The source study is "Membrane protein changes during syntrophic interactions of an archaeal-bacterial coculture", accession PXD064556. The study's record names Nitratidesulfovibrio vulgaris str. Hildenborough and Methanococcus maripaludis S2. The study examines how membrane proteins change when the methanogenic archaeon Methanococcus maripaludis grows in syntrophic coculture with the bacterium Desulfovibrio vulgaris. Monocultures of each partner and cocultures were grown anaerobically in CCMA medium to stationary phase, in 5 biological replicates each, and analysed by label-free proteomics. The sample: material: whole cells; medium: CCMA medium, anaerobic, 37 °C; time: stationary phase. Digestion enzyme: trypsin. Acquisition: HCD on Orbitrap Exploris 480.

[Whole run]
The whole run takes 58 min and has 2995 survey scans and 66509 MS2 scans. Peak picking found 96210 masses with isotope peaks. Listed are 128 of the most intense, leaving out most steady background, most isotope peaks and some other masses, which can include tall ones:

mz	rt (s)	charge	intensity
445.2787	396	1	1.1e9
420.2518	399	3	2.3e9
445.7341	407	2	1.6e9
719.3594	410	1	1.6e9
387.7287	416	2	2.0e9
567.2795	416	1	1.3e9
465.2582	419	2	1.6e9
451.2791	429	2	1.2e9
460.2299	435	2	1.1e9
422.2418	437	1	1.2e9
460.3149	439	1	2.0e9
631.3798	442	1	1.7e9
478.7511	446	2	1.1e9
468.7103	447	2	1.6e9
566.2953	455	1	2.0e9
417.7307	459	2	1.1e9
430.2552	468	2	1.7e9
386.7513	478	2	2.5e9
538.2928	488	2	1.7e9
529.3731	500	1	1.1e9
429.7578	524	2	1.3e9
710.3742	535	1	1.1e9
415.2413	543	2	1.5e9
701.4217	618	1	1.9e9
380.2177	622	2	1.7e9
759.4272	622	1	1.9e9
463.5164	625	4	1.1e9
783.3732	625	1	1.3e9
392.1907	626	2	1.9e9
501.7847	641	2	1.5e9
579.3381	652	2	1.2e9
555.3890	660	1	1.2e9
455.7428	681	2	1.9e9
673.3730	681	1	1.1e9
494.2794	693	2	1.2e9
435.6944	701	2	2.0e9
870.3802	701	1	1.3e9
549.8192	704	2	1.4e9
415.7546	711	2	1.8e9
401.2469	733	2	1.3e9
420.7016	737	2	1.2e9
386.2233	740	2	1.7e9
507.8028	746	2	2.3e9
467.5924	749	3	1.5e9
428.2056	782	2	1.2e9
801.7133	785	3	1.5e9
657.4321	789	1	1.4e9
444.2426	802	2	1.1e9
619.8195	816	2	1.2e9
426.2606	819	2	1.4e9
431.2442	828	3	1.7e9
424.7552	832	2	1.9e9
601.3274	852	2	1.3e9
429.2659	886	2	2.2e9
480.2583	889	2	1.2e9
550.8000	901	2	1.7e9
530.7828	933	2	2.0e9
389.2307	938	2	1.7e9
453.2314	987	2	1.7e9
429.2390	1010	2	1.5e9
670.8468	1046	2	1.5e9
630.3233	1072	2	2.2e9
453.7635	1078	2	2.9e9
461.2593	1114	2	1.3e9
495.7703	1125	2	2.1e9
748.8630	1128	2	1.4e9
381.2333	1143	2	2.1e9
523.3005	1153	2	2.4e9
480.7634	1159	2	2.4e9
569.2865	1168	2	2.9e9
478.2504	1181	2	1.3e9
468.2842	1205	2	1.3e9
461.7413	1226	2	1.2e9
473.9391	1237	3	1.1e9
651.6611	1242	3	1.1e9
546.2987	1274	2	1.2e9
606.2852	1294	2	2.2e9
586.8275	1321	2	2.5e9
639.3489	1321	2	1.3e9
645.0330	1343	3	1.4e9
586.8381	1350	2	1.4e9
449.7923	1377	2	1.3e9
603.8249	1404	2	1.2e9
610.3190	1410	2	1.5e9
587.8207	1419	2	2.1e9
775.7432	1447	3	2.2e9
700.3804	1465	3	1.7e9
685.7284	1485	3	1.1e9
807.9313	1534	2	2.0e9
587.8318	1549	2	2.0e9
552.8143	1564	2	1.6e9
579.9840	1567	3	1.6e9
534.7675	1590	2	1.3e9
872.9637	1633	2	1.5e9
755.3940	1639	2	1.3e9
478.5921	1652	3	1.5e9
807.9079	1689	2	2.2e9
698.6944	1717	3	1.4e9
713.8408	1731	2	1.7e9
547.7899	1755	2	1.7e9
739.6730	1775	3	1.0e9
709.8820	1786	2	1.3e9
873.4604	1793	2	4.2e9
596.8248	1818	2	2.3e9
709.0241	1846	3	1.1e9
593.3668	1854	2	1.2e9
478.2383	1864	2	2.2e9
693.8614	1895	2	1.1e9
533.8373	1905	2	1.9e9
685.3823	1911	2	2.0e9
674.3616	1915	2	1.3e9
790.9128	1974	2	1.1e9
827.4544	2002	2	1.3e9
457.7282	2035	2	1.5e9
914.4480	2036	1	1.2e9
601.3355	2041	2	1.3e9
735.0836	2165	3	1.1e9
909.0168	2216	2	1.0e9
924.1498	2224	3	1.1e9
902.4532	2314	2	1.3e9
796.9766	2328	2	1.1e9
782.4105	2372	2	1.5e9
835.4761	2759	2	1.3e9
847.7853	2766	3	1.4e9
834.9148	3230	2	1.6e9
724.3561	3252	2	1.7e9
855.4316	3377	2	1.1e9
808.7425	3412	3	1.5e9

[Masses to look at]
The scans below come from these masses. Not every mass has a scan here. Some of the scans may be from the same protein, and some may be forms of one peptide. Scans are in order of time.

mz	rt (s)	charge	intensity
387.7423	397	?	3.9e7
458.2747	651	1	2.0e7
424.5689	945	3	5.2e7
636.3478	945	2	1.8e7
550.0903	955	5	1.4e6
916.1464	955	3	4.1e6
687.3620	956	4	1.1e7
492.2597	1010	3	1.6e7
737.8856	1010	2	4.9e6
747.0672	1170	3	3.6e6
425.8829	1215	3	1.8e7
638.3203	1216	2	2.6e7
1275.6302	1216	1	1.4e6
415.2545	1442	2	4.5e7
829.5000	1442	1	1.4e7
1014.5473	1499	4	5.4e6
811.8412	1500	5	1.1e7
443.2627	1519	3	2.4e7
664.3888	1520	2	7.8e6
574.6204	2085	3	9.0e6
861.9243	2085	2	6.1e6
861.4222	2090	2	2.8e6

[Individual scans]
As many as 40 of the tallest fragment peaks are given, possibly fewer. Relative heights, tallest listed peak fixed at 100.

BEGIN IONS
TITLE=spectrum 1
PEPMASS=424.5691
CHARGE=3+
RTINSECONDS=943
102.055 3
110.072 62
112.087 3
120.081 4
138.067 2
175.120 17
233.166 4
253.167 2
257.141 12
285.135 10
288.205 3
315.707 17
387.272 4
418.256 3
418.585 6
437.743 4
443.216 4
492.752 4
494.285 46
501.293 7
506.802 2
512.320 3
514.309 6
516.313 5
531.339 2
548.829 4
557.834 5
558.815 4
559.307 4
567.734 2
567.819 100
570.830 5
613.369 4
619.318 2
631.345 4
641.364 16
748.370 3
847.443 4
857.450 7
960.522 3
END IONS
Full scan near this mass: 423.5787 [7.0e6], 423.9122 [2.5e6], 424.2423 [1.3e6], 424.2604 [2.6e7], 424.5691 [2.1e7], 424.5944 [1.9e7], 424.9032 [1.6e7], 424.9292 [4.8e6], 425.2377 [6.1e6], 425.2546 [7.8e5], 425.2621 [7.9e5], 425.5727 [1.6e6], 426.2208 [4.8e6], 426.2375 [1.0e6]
Best hit: HFLSRDEVLR
ID confidence: 99%
Annotated peaks:
102.055  imm(E)
110.072  imm(H)
112.087  imm(R-NH3)
120.081  imm(F)
175.120  y1
257.141  a2
285.135  b2
288.205  y2
387.272  y3
437.743  y7^2
443.216  b7^2
492.752  b8^2
494.285  y8^2
516.313  y4
558.815  y9-H2O^2
559.307  y9-NH3^2
567.819  y9^2
631.345  y5
857.450  y7-NH3

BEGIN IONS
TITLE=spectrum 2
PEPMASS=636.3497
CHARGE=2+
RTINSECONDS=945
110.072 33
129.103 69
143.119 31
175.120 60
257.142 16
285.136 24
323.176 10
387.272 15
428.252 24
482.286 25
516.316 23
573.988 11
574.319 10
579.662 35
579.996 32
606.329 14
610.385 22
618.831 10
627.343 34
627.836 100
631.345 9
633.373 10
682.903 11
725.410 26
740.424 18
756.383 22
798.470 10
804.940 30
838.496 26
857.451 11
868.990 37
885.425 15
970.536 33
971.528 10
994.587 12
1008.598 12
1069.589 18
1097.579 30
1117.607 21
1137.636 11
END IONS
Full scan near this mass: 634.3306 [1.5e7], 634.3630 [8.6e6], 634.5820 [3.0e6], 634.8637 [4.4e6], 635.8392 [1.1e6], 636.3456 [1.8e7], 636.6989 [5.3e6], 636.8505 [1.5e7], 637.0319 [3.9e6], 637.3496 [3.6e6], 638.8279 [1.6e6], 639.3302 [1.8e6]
The same neutral mass as scan 1, in a different charge state and at about the same time. Shared peaks include that scan's b2, y1, y3, y4 and y5.
Best hit: HFLSRDEVLR
ID confidence: 99%
Annotated peaks:
110.072  imm(H)
175.120  y1
257.142  a2
285.136  b2
387.272  y3
516.316  y4
627.343  precursor-H2O^2
627.836  precursor-NH3^2
631.345  y5
756.383  b6
857.451  y7-NH3
885.425  b7
970.536  y8-NH3
1097.579  b9
1117.607  y9-NH3
Probable co-eluting peptide: AVKEDVKEAVLDKGLHR (3+, m/z 636.37): b4 428.252, y4 482.286, y5 610.385, y6 725.410, y7 838.496, y9 1008.598, b10 1069.589, y10 1137.636

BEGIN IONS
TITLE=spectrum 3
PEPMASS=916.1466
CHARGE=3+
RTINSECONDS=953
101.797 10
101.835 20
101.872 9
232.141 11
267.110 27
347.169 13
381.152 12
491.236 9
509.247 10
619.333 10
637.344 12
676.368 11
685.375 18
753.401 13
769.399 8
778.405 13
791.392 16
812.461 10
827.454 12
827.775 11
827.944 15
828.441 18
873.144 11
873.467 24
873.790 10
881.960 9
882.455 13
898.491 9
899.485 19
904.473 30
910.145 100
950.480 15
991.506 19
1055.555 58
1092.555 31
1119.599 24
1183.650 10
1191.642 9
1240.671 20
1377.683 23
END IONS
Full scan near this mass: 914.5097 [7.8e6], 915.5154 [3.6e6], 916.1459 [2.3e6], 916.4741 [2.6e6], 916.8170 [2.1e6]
Best hit: EHNKKPIHAGEKGEVTSIETSLEGR
ID confidence: 99%
Annotated peaks:
232.141  y2
267.110  b2
381.152  b3
491.236  b4-H2O
509.247  b4
619.333  b5-H2O
637.344  b5
676.368  b12-H2O^2
685.375  b12^2
753.401  y14^2
769.399  b14-H2O^2
778.405  b14^2
791.392  y7
827.944  b15^2
828.441  b15^2 13C
881.960  y17^2
882.455  y17^2 13C
904.473  y8
910.145  precursor-H2O^3
950.480  y18^2
991.506  y9
1055.555  b9
1092.555  y10
1119.599  y21^2
1183.650  y22^2
1191.642  y11
1240.671  y23^2
1377.683  y13

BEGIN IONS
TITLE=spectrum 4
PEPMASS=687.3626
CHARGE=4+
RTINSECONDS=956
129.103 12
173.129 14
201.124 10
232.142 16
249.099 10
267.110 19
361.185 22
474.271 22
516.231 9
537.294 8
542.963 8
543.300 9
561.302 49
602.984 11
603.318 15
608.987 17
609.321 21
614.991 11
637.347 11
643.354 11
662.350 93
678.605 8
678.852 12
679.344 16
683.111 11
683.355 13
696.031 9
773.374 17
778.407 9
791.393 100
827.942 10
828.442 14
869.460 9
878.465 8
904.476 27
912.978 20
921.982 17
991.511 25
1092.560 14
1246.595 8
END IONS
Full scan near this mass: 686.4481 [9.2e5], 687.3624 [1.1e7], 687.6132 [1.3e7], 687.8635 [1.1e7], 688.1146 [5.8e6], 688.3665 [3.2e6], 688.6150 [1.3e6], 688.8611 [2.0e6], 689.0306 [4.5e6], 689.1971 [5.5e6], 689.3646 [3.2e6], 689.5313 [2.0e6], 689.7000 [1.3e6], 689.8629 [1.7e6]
Same neutral mass as scan 3, in a different charge state and at about the same time. The peaks in common include scan 3's b5, b14^2, b15^2, y2, y7, y8, y9 and y10.
Best hit: EHNKKPIHAGEKGEVTSIETSLEGR
ID confidence: 99%
Annotated peaks:
173.129  internal VT-CO
201.124  internal VT
232.142  y2
249.099  b2-H2O
267.110  b2
361.185  y3
474.271  y4
561.302  y5
614.991  b17^3
637.347  b5
662.350  y6
683.111  precursor-NH3^4
778.407  b14^2
791.393  y7
827.942  b15^2
828.442  b15^2 13C
869.460  b16-H2O^2
878.465  b16^2
904.476  y8
912.978  b17-H2O^2
921.982  b17^2
991.511  y9
1092.560  y10

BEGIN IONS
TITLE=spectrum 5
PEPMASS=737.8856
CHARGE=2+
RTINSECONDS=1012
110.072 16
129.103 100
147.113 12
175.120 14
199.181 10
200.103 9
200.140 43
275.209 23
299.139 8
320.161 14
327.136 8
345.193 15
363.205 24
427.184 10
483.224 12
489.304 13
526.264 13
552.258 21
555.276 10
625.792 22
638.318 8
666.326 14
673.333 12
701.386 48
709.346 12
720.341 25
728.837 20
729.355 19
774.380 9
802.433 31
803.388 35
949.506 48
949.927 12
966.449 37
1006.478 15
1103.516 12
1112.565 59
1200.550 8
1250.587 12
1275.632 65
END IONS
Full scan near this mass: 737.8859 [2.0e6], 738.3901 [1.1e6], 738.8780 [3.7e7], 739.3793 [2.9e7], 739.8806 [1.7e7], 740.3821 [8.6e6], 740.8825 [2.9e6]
Best hit: AKYYFTPDVDKK
ID confidence: 99%
Annotated peaks:
129.103  y1-H2O
147.113  y1
200.140  b2
275.209  y2
299.139  internal YY-CO
327.136  internal YY
345.193  b3-H2O
363.205  b3
427.184  internal PDVD
489.304  y4
526.264  b4
555.276  internal PDVDK
638.318  y10^2
673.333  b5
701.386  y6
774.380  b6
802.433  y7
949.506  y8
1112.565  y9
1200.550  b10
1275.632  y10
Probable co-eluting peptide: IIFHYHTGTMTR (2+, m/z 738.88): y1 175.120, y6 666.326, y7 803.388, y8 966.449, y9 1103.516

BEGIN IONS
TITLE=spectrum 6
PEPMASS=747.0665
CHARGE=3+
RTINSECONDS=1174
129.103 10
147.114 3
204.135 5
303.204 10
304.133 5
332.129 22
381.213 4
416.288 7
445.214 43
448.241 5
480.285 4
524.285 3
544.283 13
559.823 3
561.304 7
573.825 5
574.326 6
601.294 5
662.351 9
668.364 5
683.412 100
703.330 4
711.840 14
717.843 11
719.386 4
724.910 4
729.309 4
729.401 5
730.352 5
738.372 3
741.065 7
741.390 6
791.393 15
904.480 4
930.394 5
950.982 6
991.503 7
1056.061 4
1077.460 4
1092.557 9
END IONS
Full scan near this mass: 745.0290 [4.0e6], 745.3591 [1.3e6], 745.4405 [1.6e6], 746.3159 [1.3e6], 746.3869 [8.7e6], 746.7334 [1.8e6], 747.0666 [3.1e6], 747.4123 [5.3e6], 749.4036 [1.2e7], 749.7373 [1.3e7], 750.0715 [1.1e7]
Best hit: KPIHAGEKGEVTSIETSLEGR at M+1
ID confidence: 90%
Annotated peaks:
524.285  b10^2
561.304  y5
573.825  b11^2
574.326  b11^2 13C
662.351  y6
741.065  precursor-NH3^3
791.393  y7
904.480  y8
991.503  y9
1092.557  y10

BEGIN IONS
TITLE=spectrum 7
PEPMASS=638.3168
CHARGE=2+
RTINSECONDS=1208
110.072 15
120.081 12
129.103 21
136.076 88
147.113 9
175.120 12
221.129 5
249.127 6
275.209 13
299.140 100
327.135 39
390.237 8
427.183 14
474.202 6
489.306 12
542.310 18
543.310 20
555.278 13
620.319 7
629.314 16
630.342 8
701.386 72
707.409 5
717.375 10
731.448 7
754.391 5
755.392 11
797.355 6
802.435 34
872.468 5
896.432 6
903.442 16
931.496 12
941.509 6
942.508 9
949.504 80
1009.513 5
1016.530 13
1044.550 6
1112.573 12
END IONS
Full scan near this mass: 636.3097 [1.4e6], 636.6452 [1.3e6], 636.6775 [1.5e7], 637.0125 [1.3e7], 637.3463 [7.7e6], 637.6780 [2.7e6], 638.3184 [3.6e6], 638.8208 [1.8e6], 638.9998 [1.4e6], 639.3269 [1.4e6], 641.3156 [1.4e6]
Relative to scan 5, the neutral mass is about 199.14 Da lighter. The peaks in common include scan 5's y1, y2, y4, y6, y7, y8 and y9. Shifted by that mass: that scan's b4 to 327.135 (b2 here), b5 to 474.202 (b3 here).
Best hit: YYFTPDVDKK
ID confidence: 99%
Annotated peaks:
120.081  imm(F)
129.103  y1-H2O
136.076  imm(Y)
147.113  y1
221.129  internal FT-CO
249.127  internal FT
275.209  y2
299.140  a2
327.135  b2
390.237  y3
427.183  internal PDVD
474.202  b3
489.306  y4
555.278  internal PDVDK
629.314  precursor-H2O^2
701.386  y6
802.435  y7
931.496  y8-H2O
949.504  y8
1112.573  y9

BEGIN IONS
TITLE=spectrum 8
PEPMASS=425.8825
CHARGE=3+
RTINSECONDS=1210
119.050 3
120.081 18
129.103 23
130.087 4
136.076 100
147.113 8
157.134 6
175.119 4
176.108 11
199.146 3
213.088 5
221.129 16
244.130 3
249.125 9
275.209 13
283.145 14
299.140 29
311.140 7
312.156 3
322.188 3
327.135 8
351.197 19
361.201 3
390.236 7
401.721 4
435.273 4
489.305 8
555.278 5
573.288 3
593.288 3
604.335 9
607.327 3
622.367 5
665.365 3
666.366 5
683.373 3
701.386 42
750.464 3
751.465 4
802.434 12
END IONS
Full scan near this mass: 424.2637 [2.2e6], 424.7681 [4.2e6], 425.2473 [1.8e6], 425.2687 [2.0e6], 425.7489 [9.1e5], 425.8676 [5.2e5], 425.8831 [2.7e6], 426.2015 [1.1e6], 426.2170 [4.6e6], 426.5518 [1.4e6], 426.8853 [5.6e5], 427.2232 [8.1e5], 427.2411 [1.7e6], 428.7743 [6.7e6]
The same neutral mass as scan 7, at another charge and at about the same time. Recurring here: scan 7's b2, y1, y2, y3, y4, y6 and y7.
Best hit: YYFTPDVDKK
ID confidence: 99%
Annotated peaks:
120.081  imm(F)
129.103  y1-H2O
130.087  y1-NH3
136.076  imm(Y)
147.113  y1
213.088  internal PD
221.129  internal FT-CO
244.130  internal DK
249.125  internal FT
275.209  y2
283.145  internal YF-CO
299.140  a2
311.140  internal YF
312.156  internal PDV
327.135  b2
351.197  y6^2
390.236  y3
401.721  y7^2
489.305  y4
555.278  internal PDVDK
604.335  y5
683.373  y6-H2O
701.386  y6
802.434  y7

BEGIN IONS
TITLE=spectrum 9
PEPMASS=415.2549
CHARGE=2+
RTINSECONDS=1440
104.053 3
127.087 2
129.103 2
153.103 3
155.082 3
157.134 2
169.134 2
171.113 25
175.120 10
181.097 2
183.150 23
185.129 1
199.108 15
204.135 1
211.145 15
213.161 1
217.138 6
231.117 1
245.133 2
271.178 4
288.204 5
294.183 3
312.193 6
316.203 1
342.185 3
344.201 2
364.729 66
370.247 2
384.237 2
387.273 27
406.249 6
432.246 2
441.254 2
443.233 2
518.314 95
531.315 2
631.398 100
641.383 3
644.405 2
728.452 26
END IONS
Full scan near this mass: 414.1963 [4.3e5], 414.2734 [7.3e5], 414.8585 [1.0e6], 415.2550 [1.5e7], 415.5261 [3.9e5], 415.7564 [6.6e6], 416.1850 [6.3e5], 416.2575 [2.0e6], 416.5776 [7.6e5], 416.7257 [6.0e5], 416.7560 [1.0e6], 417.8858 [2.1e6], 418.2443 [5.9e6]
Best hit: TPLMVIR
ID confidence: 99%
Annotated peaks:
104.053  imm(M)
171.113  a2
175.120  y1
181.097  b2-H2O
183.150  internal PL-CO
199.108  b2
211.145  internal PL
213.161  internal VI
217.138  internal LM-CO
231.117  internal MV
245.133  internal LM
271.178  y2-NH3
288.204  y2
294.183  b3-H2O
312.193  b3
316.203  y5^2
342.185  internal PLM
344.201  internal LMV
364.729  y6^2
370.247  y3-NH3
387.273  y3
406.249  precursor-H2O^2
441.254  internal PLMV
443.233  b4
518.314  y4
631.398  y5
728.452  y6

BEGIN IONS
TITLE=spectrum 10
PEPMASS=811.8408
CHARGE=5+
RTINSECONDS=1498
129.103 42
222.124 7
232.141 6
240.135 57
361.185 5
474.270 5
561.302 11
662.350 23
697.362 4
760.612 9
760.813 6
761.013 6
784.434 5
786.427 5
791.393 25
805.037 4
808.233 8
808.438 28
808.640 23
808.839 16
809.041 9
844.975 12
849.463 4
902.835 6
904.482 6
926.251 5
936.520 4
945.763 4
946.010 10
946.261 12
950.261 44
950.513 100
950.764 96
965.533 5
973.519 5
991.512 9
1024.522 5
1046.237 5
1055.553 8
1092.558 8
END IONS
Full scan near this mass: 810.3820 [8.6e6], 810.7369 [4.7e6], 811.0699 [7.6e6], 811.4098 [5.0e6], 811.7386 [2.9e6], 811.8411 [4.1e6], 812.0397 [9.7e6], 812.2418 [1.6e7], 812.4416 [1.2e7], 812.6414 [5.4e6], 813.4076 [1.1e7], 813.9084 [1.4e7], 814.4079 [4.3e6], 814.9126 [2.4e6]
Relative to scan 4, the neutral mass is about 1308.75 Da heavier. Recurring here: that scan's y3, y4, y5, y6, y7, y8, y9 and y10.
Best hit: EKPGTLLATIEREHNKKPIHAGEKGEVTSIETSLEGR
ID confidence: 90%
Annotated peaks:
232.141  y2
240.135  b2-H2O
361.185  y3
474.270  y4
561.302  y5
662.350  y6
791.393  y7
808.233  precursor-H2O^5
808.438  precursor-NH3^5
808.640  precursor-NH3^5 13C
808.839  precursor-NH3^5 13C2
809.041  precursor-NH3^5 13C3
904.482  y8
991.512  y9
1055.553  y20^2
1092.558  y10

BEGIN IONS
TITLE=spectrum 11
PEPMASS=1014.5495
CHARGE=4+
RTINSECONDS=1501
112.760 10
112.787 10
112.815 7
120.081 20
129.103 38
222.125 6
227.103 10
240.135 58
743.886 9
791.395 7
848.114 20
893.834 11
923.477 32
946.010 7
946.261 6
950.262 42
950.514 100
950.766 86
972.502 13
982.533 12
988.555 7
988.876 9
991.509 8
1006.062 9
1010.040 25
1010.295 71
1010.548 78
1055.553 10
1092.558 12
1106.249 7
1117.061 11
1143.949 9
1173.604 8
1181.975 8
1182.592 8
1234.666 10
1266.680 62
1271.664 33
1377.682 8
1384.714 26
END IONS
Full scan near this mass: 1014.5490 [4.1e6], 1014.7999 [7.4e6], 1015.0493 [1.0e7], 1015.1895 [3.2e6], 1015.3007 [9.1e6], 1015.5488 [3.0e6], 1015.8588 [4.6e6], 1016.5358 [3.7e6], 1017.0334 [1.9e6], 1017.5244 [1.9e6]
Same neutral mass as scan 10, in a different charge state and at about the same time. Shared peaks include scan 10's y7, y9, y10 and y20^2.
Best hit: EKPGTLLATIEREHNKKPIHAGEKGEVTSIETSLEGR
ID confidence: 60%
Annotated peaks:
240.135  b2-H2O
791.395  y7
950.262  y35^4
950.514  y35^4 13C
950.766  y35^4 13C2
988.555  b27^3
991.509  y9
1010.040  precursor-H2O^4
1010.295  precursor-NH3^4
1010.548  precursor-NH3^4 13C
1055.553  y20^2
1092.558  y10
1106.249  y30^3
1143.949  y31^3
1173.604  y11-H2O
1266.680  y35^3
1377.682  y13

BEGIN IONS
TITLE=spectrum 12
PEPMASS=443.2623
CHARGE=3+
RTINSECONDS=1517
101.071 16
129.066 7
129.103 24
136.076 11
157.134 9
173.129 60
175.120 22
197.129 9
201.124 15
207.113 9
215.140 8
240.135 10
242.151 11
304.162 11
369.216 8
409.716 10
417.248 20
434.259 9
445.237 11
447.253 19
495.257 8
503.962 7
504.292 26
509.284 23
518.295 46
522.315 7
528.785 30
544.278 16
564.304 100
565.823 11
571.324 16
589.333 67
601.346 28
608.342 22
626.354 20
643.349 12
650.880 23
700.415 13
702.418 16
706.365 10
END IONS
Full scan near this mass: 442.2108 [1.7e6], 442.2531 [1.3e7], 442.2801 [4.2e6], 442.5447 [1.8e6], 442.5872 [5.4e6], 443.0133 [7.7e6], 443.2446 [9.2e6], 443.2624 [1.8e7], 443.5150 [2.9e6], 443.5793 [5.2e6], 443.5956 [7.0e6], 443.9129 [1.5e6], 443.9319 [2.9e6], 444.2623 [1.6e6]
Best hit: EKPGTLLATIER
ID confidence: 99%
Annotated peaks:
175.120  y1
240.135  b2-H2O
304.162  y2
369.216  internal PGTL
417.248  y3
495.257  b5-H2O
504.292  b10-NH3^2
518.295  y4
571.324  y5-H2O
589.333  y5
608.342  b6-H2O
626.354  b6
702.418  y6

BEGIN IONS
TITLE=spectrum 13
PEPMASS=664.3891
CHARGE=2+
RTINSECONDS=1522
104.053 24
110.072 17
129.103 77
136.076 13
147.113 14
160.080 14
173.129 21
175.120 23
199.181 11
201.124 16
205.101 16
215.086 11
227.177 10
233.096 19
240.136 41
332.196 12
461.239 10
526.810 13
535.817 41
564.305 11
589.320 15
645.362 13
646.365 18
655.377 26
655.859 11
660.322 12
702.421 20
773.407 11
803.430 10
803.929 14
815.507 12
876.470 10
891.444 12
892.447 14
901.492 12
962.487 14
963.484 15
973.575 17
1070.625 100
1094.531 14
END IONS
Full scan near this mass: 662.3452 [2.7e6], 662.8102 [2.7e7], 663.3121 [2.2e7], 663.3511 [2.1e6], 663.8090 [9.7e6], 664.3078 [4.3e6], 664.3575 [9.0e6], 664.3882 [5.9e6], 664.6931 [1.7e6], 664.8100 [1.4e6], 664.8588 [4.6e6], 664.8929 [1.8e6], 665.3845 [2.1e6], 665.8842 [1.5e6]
Best hit: EKPGTLLATIER
ID confidence: 99%
Annotated peaks:
175.120  y1
199.181  internal LL-CO
227.177  internal LL
240.136  b2-H2O
526.810  y10-H2O^2
535.817  y10^2
655.377  precursor-H2O^2
702.421  y6
815.507  y7
973.575  y9
1070.625  y10

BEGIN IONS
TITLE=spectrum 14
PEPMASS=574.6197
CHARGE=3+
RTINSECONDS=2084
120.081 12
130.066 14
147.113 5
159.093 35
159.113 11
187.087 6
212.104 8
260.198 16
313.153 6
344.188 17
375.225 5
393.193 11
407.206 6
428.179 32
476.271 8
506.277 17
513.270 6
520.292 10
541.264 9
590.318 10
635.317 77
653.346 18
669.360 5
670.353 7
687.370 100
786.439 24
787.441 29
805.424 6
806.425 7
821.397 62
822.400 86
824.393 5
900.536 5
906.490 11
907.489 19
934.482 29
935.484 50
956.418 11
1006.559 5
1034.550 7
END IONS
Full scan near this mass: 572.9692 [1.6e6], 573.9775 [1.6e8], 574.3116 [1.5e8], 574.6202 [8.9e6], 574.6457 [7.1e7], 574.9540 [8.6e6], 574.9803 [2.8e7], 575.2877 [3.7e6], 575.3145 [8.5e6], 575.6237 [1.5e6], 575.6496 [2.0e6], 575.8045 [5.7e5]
Best hit: SVTVHDGMELFIMSR
ID confidence: 90%
Annotated peaks:
120.081  imm(F)
159.113  a2
393.193  y3
506.277  y4
653.346  y5
956.418  b9
Probable co-eluting peptide: RSYIDWIVPNTDLK (3+, m/z 573.98): y1 147.113, y2 260.198, y3 375.225, b3 407.206, y4 476.271, b4 520.292, y5 590.318, b5 635.317, y6 687.370, y7 786.439, b6 821.397, b7 934.482

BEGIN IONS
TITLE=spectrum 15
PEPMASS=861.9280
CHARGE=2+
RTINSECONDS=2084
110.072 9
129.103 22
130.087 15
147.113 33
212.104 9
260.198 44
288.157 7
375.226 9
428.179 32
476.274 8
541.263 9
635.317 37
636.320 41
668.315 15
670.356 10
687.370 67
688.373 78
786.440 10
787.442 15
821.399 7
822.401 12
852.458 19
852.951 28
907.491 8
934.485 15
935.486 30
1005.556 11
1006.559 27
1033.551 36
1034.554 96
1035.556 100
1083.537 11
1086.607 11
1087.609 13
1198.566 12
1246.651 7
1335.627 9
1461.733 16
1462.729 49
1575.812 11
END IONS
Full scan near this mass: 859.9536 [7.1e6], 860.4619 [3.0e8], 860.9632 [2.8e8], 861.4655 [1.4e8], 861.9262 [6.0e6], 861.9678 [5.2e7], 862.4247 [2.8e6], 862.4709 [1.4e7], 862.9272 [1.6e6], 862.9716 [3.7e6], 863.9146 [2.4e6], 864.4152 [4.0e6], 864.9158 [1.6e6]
Best hit: SVTVHDGMELFIMSR at M+1
ID confidence: 70%
Annotated peaks:
110.072  imm(H)
288.157  b3
636.320  y5-NH3
668.315  y11^2
1083.537  y9
1198.566  y10
1335.627  y11

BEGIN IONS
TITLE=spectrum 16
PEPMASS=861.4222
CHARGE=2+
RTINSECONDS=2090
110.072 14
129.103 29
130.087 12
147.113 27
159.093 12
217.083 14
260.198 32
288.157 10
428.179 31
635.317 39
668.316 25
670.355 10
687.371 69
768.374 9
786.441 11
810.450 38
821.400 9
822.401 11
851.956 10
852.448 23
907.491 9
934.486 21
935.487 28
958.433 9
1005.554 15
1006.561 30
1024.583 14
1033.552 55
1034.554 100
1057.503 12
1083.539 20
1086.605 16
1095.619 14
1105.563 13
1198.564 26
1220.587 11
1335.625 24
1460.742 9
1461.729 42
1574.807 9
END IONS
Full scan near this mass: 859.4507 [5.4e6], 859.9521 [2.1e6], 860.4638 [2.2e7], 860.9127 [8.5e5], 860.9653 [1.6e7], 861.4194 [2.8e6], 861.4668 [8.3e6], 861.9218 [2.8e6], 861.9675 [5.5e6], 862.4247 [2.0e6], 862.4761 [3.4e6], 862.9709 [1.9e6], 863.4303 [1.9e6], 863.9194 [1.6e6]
Best hit: SVTVHDGMELFIMSR
ID confidence: 90%
Annotated peaks:
110.072  imm(H)
288.157  b3
668.316  y11^2
768.374  y13^2
1083.539  y9
1198.564  y10
1335.625  y11
Probable co-eluting peptide: RSYIDWIVPNTDLK (2+, m/z 860.46): y1 147.113, y2 260.198, b5 635.317, y6 687.371, y7 786.441, b6 821.400, b7 934.486, b8 1033.552

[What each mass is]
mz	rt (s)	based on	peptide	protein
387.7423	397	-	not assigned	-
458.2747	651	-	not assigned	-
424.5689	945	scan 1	HFLSRDEVLR	Biotin attachment protein (Q729X3)
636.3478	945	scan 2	HFLSRDEVLR	Biotin attachment protein (Q729X3)
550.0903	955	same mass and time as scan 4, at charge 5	EHNKKPIHAGEKGEVTSIETSLEGR	Biotin attachment protein (Q729X3)
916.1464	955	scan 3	EHNKKPIHAGEKGEVTSIETSLEGR	Biotin attachment protein (Q729X3)
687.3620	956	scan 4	EHNKKPIHAGEKGEVTSIETSLEGR	Biotin attachment protein (Q729X3)
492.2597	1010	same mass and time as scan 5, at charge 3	AKYYFTPDVDKK	Biotin attachment protein (Q729X3)
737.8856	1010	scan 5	AKYYFTPDVDKK	Biotin attachment protein (Q729X3)
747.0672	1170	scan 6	KPIHAGEKGEVTSIETSLEGR at M+1	Biotin attachment protein (Q729X3)
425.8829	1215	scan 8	YYFTPDVDKK	Biotin attachment protein (Q729X3)
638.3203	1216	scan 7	YYFTPDVDKK	Biotin attachment protein (Q729X3)
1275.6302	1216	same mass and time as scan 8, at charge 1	YYFTPDVDKK	Biotin attachment protein (Q729X3)
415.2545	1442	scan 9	TPLMVIR	Biotin attachment protein (Q729X3)
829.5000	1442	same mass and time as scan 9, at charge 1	TPLMVIR	Biotin attachment protein (Q729X3)
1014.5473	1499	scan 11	EKPGTLLATIEREHNKKPIHAGEKGEVTSIETSLEGR (uncertain)	Biotin attachment protein (Q729X3), if the peptide is right
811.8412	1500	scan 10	EKPGTLLATIEREHNKKPIHAGEKGEVTSIETSLEGR	Biotin attachment protein (Q729X3)
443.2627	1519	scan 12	EKPGTLLATIER	Biotin attachment protein (Q729X3)
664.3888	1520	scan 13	EKPGTLLATIER	Biotin attachment protein (Q729X3)
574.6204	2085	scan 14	SVTVHDGMELFIMSR	Biotin attachment protein (Q729X3)
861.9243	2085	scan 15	SVTVHDGMELFIMSR at M+1 (uncertain)	Biotin attachment protein (Q729X3), if the peptide is right
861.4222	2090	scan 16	SVTVHDGMELFIMSR	Biotin attachment protein (Q729X3)

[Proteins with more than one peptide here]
- Scans 1, 2, 3, 4, 5, 6, 7, 8, 9, 10, 12, 13, 14 and 16: 9 peptides of Biotin attachment protein (DVU_2224, Q729X3, Nitratidesulfovibrio vulgaris). These scans cover residues 49-85, 91-107, 123-134 and 142-156 of its 216 residues. Scans 11 and 15 may belong here too.